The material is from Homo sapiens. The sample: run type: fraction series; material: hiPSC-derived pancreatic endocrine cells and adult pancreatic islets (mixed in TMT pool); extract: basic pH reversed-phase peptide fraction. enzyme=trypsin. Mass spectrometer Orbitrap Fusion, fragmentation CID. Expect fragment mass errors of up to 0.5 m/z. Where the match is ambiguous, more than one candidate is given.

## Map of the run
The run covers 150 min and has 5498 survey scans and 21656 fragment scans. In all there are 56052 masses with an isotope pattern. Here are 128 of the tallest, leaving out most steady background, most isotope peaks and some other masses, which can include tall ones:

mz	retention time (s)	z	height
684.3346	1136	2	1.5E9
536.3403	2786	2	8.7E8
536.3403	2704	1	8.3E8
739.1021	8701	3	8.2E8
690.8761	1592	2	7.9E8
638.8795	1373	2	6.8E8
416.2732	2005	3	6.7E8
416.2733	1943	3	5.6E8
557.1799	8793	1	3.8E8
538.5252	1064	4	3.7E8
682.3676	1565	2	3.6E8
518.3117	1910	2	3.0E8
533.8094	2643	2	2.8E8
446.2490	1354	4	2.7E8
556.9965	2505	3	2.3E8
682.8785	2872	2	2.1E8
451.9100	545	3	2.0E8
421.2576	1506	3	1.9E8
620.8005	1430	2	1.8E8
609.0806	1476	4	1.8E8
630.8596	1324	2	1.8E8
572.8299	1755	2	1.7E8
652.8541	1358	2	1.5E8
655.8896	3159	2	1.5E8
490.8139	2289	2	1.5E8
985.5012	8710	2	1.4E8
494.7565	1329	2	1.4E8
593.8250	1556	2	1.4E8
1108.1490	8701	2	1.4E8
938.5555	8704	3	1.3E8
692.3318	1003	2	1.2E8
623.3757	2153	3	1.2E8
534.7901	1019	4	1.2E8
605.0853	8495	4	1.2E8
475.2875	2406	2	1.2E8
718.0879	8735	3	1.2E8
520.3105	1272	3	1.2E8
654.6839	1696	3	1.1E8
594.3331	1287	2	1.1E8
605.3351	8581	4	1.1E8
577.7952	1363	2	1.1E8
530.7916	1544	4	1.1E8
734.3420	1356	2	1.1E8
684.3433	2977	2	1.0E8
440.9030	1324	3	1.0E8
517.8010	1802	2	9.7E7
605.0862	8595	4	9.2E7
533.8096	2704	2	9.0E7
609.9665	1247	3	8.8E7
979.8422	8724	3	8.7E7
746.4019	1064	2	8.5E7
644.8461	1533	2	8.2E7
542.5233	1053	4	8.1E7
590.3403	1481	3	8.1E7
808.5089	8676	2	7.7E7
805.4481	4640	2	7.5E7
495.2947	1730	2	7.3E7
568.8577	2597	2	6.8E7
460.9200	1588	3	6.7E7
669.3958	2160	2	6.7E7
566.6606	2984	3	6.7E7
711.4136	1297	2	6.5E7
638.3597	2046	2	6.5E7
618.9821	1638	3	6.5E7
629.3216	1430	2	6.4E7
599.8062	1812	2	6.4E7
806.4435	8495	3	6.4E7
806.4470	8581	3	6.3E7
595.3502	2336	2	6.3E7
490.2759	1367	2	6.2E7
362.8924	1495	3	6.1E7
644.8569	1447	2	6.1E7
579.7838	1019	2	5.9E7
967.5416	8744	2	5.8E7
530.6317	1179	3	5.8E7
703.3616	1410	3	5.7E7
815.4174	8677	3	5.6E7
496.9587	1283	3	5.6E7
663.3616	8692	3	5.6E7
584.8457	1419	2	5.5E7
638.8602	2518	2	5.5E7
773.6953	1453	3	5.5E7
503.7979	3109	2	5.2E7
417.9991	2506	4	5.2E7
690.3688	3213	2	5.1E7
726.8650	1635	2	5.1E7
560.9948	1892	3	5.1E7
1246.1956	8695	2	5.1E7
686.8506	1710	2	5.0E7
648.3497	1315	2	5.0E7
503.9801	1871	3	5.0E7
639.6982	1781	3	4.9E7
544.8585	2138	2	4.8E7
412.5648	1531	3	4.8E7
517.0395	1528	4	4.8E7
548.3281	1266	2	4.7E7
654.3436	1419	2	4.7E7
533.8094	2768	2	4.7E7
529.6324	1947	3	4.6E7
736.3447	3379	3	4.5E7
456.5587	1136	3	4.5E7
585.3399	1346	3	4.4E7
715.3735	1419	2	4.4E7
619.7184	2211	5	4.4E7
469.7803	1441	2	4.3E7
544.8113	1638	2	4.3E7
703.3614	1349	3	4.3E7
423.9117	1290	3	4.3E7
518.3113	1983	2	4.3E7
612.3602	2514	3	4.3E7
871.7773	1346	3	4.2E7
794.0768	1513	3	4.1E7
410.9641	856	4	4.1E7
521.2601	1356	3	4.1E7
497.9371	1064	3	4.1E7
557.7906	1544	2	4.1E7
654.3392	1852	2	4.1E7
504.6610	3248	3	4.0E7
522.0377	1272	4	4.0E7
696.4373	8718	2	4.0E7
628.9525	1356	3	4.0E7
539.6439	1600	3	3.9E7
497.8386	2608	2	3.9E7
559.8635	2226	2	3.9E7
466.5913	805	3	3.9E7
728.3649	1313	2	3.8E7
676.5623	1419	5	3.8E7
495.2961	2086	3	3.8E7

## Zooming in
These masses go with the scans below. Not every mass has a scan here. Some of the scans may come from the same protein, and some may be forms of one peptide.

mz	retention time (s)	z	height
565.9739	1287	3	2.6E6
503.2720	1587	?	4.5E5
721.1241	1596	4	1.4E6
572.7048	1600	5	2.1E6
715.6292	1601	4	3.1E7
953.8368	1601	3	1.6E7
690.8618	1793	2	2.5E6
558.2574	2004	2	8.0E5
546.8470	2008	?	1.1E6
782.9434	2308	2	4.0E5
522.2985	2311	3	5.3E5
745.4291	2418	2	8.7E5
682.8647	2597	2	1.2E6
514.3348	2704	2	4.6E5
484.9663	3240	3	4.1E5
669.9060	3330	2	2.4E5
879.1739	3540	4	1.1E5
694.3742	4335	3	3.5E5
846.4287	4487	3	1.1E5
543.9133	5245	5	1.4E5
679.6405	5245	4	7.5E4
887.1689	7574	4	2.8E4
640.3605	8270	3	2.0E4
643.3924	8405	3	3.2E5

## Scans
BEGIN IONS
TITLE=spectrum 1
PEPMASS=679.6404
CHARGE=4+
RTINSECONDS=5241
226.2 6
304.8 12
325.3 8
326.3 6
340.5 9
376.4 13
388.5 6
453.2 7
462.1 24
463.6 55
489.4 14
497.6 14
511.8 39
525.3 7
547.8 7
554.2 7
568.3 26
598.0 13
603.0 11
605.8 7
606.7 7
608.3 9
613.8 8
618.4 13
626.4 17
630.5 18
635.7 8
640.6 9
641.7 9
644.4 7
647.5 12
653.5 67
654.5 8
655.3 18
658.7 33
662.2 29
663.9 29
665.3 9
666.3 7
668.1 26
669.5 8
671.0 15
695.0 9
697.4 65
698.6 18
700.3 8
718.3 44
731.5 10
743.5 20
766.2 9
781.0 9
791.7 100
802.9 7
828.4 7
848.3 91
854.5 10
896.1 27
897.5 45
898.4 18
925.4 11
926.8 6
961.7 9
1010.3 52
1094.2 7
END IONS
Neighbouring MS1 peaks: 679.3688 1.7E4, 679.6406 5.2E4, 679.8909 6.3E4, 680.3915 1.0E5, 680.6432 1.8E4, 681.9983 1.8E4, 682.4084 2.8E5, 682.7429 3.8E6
Annotation:
* 376.4 = y1
* 489.4 = y2
* 618.4 = y3
* 731.5 = y4
* 828.4 = y5
* 925.4 = y6
* 463.6 = y6++
* 605.8 = y8++
* 718.3 = y10++
* 791.7 = y11++
* 848.3 = y12++
* 897.5 = y13++
* 961.7 = y14++
* 1010.3 = y15++
* 388.5 = b2
* 525.3 = b3
* 626.4 = b4
* 697.4 = b5
* 462.1 = b7++
* 896.1 = b14++
* 598.0 = b14+++
* 700.3 = b17+++
* 781.0 = b19+++
* 608.3 = b4-H2O
* 669.5 = a5
* 641.7 = b10++ or y14+++
Assignment: [TMT6plex]-ASHTAPQVLFSHREPPLELK[TMT6plex] - 99%
Protein: Actin-related protein 2/3 complex subunit 2 (ARPC2, O15144)

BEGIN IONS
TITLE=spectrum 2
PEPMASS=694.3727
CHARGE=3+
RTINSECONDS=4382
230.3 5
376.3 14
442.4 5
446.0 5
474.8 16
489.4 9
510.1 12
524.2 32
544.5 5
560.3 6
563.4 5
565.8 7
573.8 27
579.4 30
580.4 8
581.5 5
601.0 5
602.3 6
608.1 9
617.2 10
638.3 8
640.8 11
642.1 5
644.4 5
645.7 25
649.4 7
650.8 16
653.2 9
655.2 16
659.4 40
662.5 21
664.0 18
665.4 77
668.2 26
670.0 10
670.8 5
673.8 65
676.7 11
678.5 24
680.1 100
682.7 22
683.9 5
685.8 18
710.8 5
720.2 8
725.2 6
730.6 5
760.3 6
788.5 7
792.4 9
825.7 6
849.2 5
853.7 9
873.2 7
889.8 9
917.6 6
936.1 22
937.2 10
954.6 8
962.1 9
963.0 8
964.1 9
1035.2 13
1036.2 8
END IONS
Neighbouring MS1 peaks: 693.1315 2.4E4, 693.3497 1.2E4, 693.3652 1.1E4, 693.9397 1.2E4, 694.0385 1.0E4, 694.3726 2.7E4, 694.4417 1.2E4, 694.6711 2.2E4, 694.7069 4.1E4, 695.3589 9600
Annotation:
* 720.2 = y5
* 849.2 = y6
* 936.1 = y7
* 1035.2 = y8
* 579.4 = b3
* 524.2 = b8++
* 617.2 = b10++
* 889.8 = b14++
* 580.4 = b3 M+1
* 937.2 = y7 M+1
* 1036.2 = y8 M+1
Assignment: [TMT6plex]-IVHLPTGVVSEC[Carbamidomethyl]QQER - 99%
Protein: Peptide chain release factor 1-like, mitochondrial (MTRF1L, Q9UGC7)

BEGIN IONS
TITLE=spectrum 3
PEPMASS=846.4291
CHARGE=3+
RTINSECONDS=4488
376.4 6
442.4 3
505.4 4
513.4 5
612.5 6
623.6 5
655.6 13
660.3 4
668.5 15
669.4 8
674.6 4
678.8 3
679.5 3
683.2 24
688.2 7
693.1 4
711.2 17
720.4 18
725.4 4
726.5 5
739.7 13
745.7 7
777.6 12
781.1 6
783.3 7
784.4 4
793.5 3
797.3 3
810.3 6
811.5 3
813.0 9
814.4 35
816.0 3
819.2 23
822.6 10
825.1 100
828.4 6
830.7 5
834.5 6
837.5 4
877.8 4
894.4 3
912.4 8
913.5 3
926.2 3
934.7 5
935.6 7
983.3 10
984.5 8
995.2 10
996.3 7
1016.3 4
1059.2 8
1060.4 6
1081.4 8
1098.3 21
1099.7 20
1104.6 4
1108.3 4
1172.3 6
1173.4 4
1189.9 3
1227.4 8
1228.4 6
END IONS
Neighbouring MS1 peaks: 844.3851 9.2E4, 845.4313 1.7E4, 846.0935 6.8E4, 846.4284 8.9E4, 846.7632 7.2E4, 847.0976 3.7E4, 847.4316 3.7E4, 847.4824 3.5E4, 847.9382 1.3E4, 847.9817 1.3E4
Annotation:
* 783.3 = y4
* 912.4 = y5
* 1059.2 = y6
* 655.6 = y8++
* 720.4 = y9++
* 1098.3 = b6
* 1227.4 = b7
* 683.2 = b8++
* 739.7 = b9++
* 877.8 = b11++
* 894.4 = y5-H2O
* 711.2 = y9-H2O++
* 784.4 = y4 M+1
* 913.5 = y5 M+1
* 1228.4 = b7 M+1
Assignment: [TMT6plex]-RPWHEYEHNFQ[Deamidated]IMYK[TMT6plex] - 90%
Protein: Mitogen-activated protein kinase kinase kinase 4 (MAP3K4, Q9Y6R4)

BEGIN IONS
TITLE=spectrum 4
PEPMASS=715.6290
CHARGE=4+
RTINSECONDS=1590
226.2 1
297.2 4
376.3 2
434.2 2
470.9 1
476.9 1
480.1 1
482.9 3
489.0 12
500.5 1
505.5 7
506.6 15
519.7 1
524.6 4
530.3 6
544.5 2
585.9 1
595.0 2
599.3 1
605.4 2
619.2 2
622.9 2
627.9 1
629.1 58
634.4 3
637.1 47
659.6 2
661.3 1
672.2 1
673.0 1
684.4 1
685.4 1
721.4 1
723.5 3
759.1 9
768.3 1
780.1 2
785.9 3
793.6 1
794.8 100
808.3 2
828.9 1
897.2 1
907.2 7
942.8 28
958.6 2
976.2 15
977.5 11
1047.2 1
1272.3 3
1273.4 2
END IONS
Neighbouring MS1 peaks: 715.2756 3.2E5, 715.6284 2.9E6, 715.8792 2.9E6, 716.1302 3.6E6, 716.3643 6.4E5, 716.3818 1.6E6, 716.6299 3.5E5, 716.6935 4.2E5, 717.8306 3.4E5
Annotation:
* 376.3 = y1
* 505.5 = y2
* 634.4 = y3
* 808.3 = y5
* 976.2 = y7
* 489.0 = y7++
* 637.1 = y10++
* 544.5 = b7++
* 723.5 = b10++
* 759.1 = b11++
* 794.8 = b12++
* 907.2 = b14++
* 942.8 = b15++
Assignment: [TMT6plex]-K[TMT6plex]GEGDAATEQAAPQAPASSEEK[TMT6plex] - 99%
Protein: Neuromodulin (GAP43, P17677)

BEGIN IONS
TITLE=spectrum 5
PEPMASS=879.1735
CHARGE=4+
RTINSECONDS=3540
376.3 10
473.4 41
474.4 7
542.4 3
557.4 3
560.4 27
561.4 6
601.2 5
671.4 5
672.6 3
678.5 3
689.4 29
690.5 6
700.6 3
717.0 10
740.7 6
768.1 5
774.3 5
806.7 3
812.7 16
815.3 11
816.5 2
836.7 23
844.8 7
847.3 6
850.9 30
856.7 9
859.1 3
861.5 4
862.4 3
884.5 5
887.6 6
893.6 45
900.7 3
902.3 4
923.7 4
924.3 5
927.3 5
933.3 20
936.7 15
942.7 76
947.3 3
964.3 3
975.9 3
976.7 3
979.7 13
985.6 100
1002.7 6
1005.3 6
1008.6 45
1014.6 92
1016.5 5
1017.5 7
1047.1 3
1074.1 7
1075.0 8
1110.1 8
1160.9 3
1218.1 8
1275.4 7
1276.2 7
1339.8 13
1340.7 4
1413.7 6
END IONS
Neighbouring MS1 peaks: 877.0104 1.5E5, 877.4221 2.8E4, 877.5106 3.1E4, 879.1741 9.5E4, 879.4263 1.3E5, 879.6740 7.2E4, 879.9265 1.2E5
Annotation:
* 376.3 = y1
* 473.4 = y2
* 560.4 = y3
* 689.4 = y4
* 836.7 = y5
* 815.3 = b5
* 902.3 = b6
* 557.4 = b8++
* 1075.0 = b15++
* 717.0 = b15+++
* 1110.1 = b16++
* 1218.1 = b18++
* 812.7 = b18+++
* 850.9 = b19+++
* 1339.8 = b20++
* 893.6 = b20+++
* 942.7 = b21+++
* 985.6 = b22+++
* 1014.6 = b23+++
* 542.4 = y3-H2O
* 671.4 = y4-H2O
* 884.5 = b6-H2O
* 474.4 = y2 M+1
* 561.4 = y3 M+1
* 690.5 = y4 M+1
* 816.5 = b5 M+1
Assignment: [TMT6plex]-FSHVDSPNSEC[Carbamidomethyl]K[TMT6plex]GEDATDDQFESPK[TMT6plex] - 99%
Protein: Sickle tail protein homolog (KIAA1217, Q5T5P2)

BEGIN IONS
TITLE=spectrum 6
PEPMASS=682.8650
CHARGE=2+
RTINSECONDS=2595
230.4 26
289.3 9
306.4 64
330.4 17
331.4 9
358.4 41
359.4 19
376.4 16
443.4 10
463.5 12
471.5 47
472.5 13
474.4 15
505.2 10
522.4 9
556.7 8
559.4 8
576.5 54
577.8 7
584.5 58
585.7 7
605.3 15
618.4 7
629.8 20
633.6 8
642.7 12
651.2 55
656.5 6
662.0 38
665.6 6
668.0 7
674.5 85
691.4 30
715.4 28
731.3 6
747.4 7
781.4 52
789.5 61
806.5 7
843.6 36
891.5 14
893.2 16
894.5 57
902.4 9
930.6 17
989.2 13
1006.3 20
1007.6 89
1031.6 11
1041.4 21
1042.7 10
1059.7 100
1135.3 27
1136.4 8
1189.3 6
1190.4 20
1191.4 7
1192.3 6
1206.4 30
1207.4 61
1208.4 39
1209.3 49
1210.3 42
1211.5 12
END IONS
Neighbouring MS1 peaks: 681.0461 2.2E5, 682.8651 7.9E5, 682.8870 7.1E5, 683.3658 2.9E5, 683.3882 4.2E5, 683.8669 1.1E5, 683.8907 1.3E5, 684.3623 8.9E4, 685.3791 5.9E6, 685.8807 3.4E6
Annotation:
* 306.4 = y2
* 522.4 = y4
* 781.4 = y6
* 894.5 = y7
* 1007.6 = y8
* 358.4 = b1
* 471.5 = b2
* 584.5 = b3
* 715.4 = b4
* 843.6 = b5
* 930.6 = b6
* 1059.7 = b7
* 289.3 = y2-NH3
* 505.2 = y4-NH3
* 1042.7 = b7-NH3
* 330.4 = a1
* 443.4 = a2
* 556.7 = a3
* 472.5 = b2 M+1
Assignment: [TMT6plex]-QLIMQSEMR - 99%
Protein: Plasminogen receptor (KT) (PLGRKT, Q9HBL7)

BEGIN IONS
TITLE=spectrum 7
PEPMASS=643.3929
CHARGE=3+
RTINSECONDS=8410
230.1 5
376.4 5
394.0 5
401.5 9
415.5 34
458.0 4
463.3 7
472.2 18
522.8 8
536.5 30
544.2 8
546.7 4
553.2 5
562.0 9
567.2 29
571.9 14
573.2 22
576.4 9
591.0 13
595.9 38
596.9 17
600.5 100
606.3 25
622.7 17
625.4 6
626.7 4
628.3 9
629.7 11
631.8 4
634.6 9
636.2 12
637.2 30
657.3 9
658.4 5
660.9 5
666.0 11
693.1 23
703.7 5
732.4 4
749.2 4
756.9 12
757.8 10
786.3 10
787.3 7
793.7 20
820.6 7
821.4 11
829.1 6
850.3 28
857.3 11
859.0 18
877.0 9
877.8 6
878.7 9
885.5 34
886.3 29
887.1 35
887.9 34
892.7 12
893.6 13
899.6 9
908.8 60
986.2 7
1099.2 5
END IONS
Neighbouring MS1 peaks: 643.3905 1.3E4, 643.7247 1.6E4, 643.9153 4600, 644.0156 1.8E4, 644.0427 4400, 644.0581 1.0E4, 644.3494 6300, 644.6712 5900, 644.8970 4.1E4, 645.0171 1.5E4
Annotation:
* 544.2 = y4
* 657.3 = y5
* 786.3 = y6
* 394.0 = y6++
* 857.3 = y7
* 793.7 = y11++
* 415.5 = b3++
* 472.2 = b4++
* 536.5 = b5++
* 571.9 = b6++
* 693.1 = b8++
* 756.9 = b9++
* 821.4 = b10++
* 658.4 = y5 M+1
* 787.3 = y6 M+1
Assignment: [TMT6plex]-IK[TMT6plex]ELEAEIQQLR - 99%
Protein: Protein diaphanous homolog 2 (DIAPH2, O60879)

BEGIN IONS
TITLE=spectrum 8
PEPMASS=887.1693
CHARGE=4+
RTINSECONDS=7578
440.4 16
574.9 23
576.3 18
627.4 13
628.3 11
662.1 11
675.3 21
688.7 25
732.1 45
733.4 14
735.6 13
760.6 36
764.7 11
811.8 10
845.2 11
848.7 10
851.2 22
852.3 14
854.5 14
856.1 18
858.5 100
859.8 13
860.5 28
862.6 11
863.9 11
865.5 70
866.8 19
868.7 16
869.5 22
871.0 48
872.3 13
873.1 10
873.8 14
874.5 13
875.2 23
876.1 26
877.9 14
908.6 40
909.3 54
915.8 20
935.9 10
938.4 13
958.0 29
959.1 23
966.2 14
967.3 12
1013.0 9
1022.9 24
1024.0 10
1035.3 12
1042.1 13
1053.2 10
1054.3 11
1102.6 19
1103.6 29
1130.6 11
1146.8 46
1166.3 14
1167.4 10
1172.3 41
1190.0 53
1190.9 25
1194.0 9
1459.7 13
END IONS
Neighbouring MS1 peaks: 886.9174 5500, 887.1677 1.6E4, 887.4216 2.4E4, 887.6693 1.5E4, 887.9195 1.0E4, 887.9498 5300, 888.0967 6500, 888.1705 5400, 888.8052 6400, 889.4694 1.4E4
Annotation:
* 732.1 = y13++
* 760.6 = y14++
* 858.5 = y16++
* 909.3 = y17++
* 1022.9 = y19++
* 1146.8 = y21++
* 1190.0 = y22++
* 576.3 = b3
* 675.3 = b4
* 915.8 = b15++
* 1042.1 = b18++
Assignment: [TMT6plex]-SC[Carbamidomethyl]VVGFSSLSSC[Carbamidomethyl]EVTPVGSPRPGTSGWDSC[Carbamidomethyl]R at M+1 - 90%
Protein: Keratin, type II cytoskeletal 80 (KRT80, Q6KB66) (or a close relative), a common contaminant

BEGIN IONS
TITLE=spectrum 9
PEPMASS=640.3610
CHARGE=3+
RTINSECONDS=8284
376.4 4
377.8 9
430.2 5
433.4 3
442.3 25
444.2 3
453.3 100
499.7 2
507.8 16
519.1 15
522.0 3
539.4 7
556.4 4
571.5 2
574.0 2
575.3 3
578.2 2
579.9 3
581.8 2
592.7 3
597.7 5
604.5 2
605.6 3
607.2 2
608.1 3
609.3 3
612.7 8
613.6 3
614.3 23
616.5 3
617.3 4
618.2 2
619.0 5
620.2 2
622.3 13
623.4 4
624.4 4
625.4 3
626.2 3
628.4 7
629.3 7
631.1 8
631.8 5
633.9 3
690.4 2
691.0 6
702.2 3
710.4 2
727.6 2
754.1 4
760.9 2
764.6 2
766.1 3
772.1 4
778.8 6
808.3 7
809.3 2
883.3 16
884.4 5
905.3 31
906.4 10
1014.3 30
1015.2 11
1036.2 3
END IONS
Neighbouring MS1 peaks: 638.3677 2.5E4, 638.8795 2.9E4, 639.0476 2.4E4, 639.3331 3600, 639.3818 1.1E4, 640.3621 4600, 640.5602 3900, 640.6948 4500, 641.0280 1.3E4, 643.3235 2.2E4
Annotation:
* 808.3 = y8
* 905.3 = y9
* 453.3 = y9++
* 519.1 = y10++
* 430.2 = b2
* 377.8 = b5++
* 883.3 = b6
* 442.3 = b6++
* 1014.3 = b7
* 507.8 = b7++
* 622.3 = y6-H2O
* 623.4 = y6-H2O M+1
* 809.3 = y8 M+1
* 884.4 = b6 M+1
* 906.4 = y9 M+1
* 1015.2 = b7 M+1
Assignment: [TMT6plex]-SIPNLEMPPATGPLPR - 90%
Protein: Sickle tail protein homolog (KIAA1217, Q5T5P2)

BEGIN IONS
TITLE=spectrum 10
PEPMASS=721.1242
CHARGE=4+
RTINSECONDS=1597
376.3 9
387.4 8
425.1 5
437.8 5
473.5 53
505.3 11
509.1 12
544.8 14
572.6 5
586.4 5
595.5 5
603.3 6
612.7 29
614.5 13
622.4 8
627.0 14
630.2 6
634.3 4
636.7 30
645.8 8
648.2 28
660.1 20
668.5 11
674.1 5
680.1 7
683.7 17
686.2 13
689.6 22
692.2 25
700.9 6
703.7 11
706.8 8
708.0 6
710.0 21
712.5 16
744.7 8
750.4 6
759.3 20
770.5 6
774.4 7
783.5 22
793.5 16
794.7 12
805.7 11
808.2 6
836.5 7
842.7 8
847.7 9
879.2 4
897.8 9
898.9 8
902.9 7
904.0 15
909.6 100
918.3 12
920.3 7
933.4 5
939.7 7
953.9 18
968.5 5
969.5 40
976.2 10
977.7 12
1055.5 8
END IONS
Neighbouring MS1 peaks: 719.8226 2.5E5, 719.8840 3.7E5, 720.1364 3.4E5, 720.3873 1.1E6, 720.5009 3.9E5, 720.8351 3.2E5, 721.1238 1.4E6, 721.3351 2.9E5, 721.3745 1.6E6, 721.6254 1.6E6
Annotation: none
Assignment: no peptide assigned

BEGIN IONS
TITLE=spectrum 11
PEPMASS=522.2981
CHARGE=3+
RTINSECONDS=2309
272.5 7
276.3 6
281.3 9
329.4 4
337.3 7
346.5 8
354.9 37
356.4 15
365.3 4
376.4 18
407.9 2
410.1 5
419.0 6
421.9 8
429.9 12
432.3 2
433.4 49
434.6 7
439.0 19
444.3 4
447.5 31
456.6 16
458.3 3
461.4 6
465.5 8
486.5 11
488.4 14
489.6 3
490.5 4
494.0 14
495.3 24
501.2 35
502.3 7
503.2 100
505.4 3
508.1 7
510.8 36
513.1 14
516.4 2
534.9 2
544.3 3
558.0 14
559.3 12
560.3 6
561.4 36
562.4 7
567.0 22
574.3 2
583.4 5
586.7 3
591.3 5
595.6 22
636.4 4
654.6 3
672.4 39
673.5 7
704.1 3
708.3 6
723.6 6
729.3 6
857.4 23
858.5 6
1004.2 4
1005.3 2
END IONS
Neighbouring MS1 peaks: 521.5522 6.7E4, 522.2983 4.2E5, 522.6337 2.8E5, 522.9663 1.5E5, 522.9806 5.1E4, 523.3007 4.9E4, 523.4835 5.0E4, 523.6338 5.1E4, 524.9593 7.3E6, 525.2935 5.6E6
Annotation:
* 376.4 = y1
* 433.4 = y2
* 561.4 = y3
* 281.3 = y3++
* 708.3 = y4
* 354.9 = y4++
* 447.5 = y6++
* 458.3 = b2
* 559.3 = b3
* 672.4 = b4
* 365.3 = b5++
* 857.4 = b6
* 503.2 = b7++
* 567.0 = b8++
* 595.6 = b9++
* 544.3 = y3-NH3
* 356.4 = b5-H2O++
* 494.0 = b7-H2O++
* 558.0 = b8-H2O++
* 434.6 = y2 M+1
* 562.4 = y3 M+1
* 673.5 = b4 M+1
* 858.5 = b6 M+1
Assignment: [TMT6plex]-DLTIGQM[Oxidation]QGK[TMT6plex] - 99%
Protein: Protein phosphatase methylesterase 1 (PPME1, Q9Y570)

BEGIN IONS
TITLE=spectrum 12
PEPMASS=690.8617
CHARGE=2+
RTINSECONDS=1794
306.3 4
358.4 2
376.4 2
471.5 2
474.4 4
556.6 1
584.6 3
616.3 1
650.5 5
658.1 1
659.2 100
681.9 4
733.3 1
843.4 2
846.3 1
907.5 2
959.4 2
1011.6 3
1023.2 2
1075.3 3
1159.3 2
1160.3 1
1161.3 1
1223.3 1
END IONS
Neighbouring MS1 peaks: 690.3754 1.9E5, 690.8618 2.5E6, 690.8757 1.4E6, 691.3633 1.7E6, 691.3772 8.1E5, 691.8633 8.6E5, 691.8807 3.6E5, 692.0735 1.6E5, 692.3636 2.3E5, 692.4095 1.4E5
Relative to scan 6, this peptide measures about 15.99 Da heavier. Recurring here: that scan's b1, b2, b3 and y2.
Annotation:
* 306.3 = y2
* 650.5 = y5
* 358.4 = b1
* 471.5 = b2
* 584.6 = b3
* 681.9 = prec-H2O++
Assignment: [TMT6plex]-QLIM[Oxidation]QSEMR - 90%
Protein: Plasminogen receptor (KT) (PLGRKT, Q9HBL7)

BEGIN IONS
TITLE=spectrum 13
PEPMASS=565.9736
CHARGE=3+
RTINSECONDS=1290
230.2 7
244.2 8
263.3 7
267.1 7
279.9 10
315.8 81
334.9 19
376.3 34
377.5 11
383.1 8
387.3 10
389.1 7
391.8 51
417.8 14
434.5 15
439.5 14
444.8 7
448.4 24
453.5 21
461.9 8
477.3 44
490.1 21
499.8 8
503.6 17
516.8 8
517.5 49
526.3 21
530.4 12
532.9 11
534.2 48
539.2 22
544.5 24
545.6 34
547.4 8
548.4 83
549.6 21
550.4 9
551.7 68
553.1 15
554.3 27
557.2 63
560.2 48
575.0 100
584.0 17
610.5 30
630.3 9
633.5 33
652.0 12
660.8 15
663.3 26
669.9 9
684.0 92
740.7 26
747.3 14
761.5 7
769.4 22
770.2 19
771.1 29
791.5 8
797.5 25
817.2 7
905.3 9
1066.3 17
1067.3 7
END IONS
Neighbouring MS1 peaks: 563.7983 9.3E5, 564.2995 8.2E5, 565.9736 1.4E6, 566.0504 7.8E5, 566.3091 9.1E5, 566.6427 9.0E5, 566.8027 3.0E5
Annotation:
* 376.3 = y1
* 477.3 = y2
* 548.4 = y3
* 663.3 = y4
* 791.5 = y5
* 534.2 = y8++
* 630.3 = b3
* 315.8 = b3++
* 389.1 = b4++
* 417.8 = b5++
* 905.3 = b6
* 453.5 = b6++
* 517.5 = b7++
* 575.0 = b8++
* 610.5 = b9++
* 660.8 = b10++
* 530.4 = y3-H2O
* 387.3 = y5-H2O++
* 652.0 = b10-H2O++
* 560.2 = prec-H2O+++
* 377.5 = y1 M+1
* 549.6 = y3 M+1
Assignment: [TMT6plex]-REDFGAQDATK[TMT6plex] - 99%
Protein: GPI ethanolamine phosphate transferase 1 (PIGN, O95427)

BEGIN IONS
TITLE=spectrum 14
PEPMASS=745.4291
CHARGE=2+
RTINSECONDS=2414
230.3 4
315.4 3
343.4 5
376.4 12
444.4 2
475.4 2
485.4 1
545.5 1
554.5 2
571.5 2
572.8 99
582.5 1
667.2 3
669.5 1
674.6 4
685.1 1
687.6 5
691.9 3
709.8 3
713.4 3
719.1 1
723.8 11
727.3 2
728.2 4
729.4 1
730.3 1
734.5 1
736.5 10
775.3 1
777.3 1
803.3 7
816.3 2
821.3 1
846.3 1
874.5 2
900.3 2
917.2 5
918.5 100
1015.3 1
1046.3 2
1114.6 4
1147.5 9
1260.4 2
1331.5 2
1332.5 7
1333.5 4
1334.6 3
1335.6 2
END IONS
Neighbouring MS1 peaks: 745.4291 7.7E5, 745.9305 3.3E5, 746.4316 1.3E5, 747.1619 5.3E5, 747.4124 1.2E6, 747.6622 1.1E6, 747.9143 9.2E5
Annotation:
* 376.4 = y1
* 475.4 = y2
* 572.8 = y3
* 687.6 = y4
* 1147.5 = y8
* 343.4 = b1
* 444.4 = b2
* 674.6 = b4
* 803.3 = b5
* 918.5 = b6
* 1114.6 = b8
* 554.5 = y3-H2O
* 315.4 = a1
* 736.5 = prec-H2O++
Assignment: [TMT6plex]-ITETEDPVK[TMT6plex] - 99%
Protein: CTP synthase 2 (CTPS2, Q9NRF8)

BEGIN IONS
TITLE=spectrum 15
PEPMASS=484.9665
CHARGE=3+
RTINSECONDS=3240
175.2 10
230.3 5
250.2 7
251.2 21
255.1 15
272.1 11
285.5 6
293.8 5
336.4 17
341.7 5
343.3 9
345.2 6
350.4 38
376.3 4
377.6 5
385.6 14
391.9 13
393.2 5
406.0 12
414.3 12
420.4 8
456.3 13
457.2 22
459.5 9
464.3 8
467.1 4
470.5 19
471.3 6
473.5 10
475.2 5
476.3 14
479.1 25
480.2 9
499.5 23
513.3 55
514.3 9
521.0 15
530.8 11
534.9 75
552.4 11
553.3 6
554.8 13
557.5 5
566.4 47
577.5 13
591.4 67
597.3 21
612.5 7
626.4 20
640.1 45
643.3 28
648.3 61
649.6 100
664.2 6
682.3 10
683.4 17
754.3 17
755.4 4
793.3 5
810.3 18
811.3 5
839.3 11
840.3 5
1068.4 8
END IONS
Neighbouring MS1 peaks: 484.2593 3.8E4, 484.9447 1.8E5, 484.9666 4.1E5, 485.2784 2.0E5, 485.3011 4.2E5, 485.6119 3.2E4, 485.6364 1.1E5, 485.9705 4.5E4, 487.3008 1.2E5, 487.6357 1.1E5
Annotation:
* 175.2 = y1
* 272.1 = y2
* 456.3 = y4
* 513.3 = y5
* 626.4 = y6
* 683.4 = y7
* 754.3 = y8
* 377.6 = y8++
* 343.3 = b1
* 250.2 = b2++
* 350.4 = b4++
* 414.3 = b6++
* 534.9 = b9++
* 591.4 = b10++
* 640.1 = b11++
* 255.1 = y2-NH3
* 552.4 = b3-H2O
* 682.3 = b4-NH3
* 499.5 = b8++ or b2
* 479.1 = prec-H2O+++
* 514.3 = y5 M+1
* 755.4 = y8 M+1
Assignment: [TMT6plex]-LRAEAGLGALPR - 99%
Protein: Peroxisomal membrane protein 2 (PXMP2, Q9NR77)

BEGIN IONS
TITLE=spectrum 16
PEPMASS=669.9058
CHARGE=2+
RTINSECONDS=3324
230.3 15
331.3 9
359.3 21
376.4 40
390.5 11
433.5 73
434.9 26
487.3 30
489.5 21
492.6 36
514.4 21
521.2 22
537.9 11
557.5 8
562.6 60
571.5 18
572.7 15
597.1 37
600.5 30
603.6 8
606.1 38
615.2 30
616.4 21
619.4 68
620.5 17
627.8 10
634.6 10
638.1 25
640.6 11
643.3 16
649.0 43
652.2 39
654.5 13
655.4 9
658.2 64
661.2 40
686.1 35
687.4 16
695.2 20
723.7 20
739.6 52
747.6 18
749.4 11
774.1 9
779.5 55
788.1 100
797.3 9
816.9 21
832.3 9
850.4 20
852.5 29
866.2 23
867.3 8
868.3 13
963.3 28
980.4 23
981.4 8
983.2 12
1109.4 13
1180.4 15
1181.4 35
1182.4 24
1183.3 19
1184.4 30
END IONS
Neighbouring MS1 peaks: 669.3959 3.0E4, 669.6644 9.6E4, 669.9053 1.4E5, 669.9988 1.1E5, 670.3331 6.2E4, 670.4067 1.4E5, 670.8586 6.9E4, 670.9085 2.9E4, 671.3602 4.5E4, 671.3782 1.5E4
Annotation:
* 376.4 = y1
* 489.5 = y2
* 739.6 = y4
* 852.5 = y5
* 359.3 = b1
* 487.3 = b2
* 600.5 = b3
* 687.4 = b4
* 850.4 = b5
* 331.3 = a1
* 661.2 = prec-H2O++
Assignment: [TMT6plex]-EQLSYLK[TMT6plex] - 99%
Protein: Cysteine-rich protein 2-binding protein (KAT14, Q9H8E8)

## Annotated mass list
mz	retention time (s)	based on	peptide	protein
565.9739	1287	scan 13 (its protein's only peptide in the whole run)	[TMT6plex]-REDFGAQDATK[TMT6plex]	PIGN (rests on one peptide)
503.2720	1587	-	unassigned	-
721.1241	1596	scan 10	unassigned	-
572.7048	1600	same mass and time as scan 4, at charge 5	[TMT6plex]-K[TMT6plex]GEGDAATEQAAPQAPASSEEK[TMT6plex]	GAP43
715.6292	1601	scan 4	[TMT6plex]-K[TMT6plex]GEGDAATEQAAPQAPASSEEK[TMT6plex]	GAP43
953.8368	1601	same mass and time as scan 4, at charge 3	[TMT6plex]-K[TMT6plex]GEGDAATEQAAPQAPASSEEK[TMT6plex]	GAP43
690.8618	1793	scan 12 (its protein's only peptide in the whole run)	[TMT6plex]-QLIM[Oxidation]QSEMR	PLGRKT (rests on one peptide)
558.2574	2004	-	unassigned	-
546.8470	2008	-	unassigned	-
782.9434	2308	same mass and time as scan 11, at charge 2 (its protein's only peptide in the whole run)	[TMT6plex]-DLTIGQM[Oxidation]QGK[TMT6plex]	PPME1 (rests on one peptide)
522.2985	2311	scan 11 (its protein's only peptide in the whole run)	[TMT6plex]-DLTIGQM[Oxidation]QGK[TMT6plex]	PPME1 (rests on one peptide)
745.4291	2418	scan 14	[TMT6plex]-ITETEDPVK[TMT6plex]	CTPS2
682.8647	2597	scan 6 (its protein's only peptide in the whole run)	[TMT6plex]-QLIMQSEMR	PLGRKT (rests on one peptide)
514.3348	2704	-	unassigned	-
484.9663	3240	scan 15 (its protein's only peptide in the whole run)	[TMT6plex]-LRAEAGLGALPR	PXMP2 (rests on one peptide)
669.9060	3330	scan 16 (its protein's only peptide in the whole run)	[TMT6plex]-EQLSYLK[TMT6plex]	KAT14 (rests on one peptide)
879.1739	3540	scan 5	[TMT6plex]-FSHVDSPNSEC[Carbamidomethyl]K[TMT6plex]GEDATDDQFESPK[TMT6plex]	KIAA1217
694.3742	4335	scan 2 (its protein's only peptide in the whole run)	[TMT6plex]-IVHLPTGVVSEC[Carbamidomethyl]QQER	MTRF1L (rests on one peptide)
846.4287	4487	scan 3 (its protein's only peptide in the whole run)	[TMT6plex]-RPWHEYEHNFQ[Deamidated]IMYK[TMT6plex]	MAP3K4 (rests on one peptide)
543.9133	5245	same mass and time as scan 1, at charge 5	[TMT6plex]-ASHTAPQVLFSHREPPLELK[TMT6plex]	ARPC2
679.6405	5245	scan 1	[TMT6plex]-ASHTAPQVLFSHREPPLELK[TMT6plex]	ARPC2
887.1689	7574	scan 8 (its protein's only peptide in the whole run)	[TMT6plex]-SC[Carbamidomethyl]VVGFSSLSSC[Carbamidomethyl]EVTPVGSPRPGTSGWDSC[Carbamidomethyl]R at M+1	KRT80 (or a close relative), a contaminant (rests on one peptide)
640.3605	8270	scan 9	[TMT6plex]-SIPNLEMPPATGPLPR	KIAA1217
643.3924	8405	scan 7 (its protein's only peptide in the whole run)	[TMT6plex]-IK[TMT6plex]ELEAEIQQLR	DIAPH2 (rests on one peptide)

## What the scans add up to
- Scans 5 and 9: 2 peptides of Sickle tail protein homolog (KIAA1217, Q5T5P2). These scans cover residues 1001-1016 and 1546-1570 of its 1943 residues.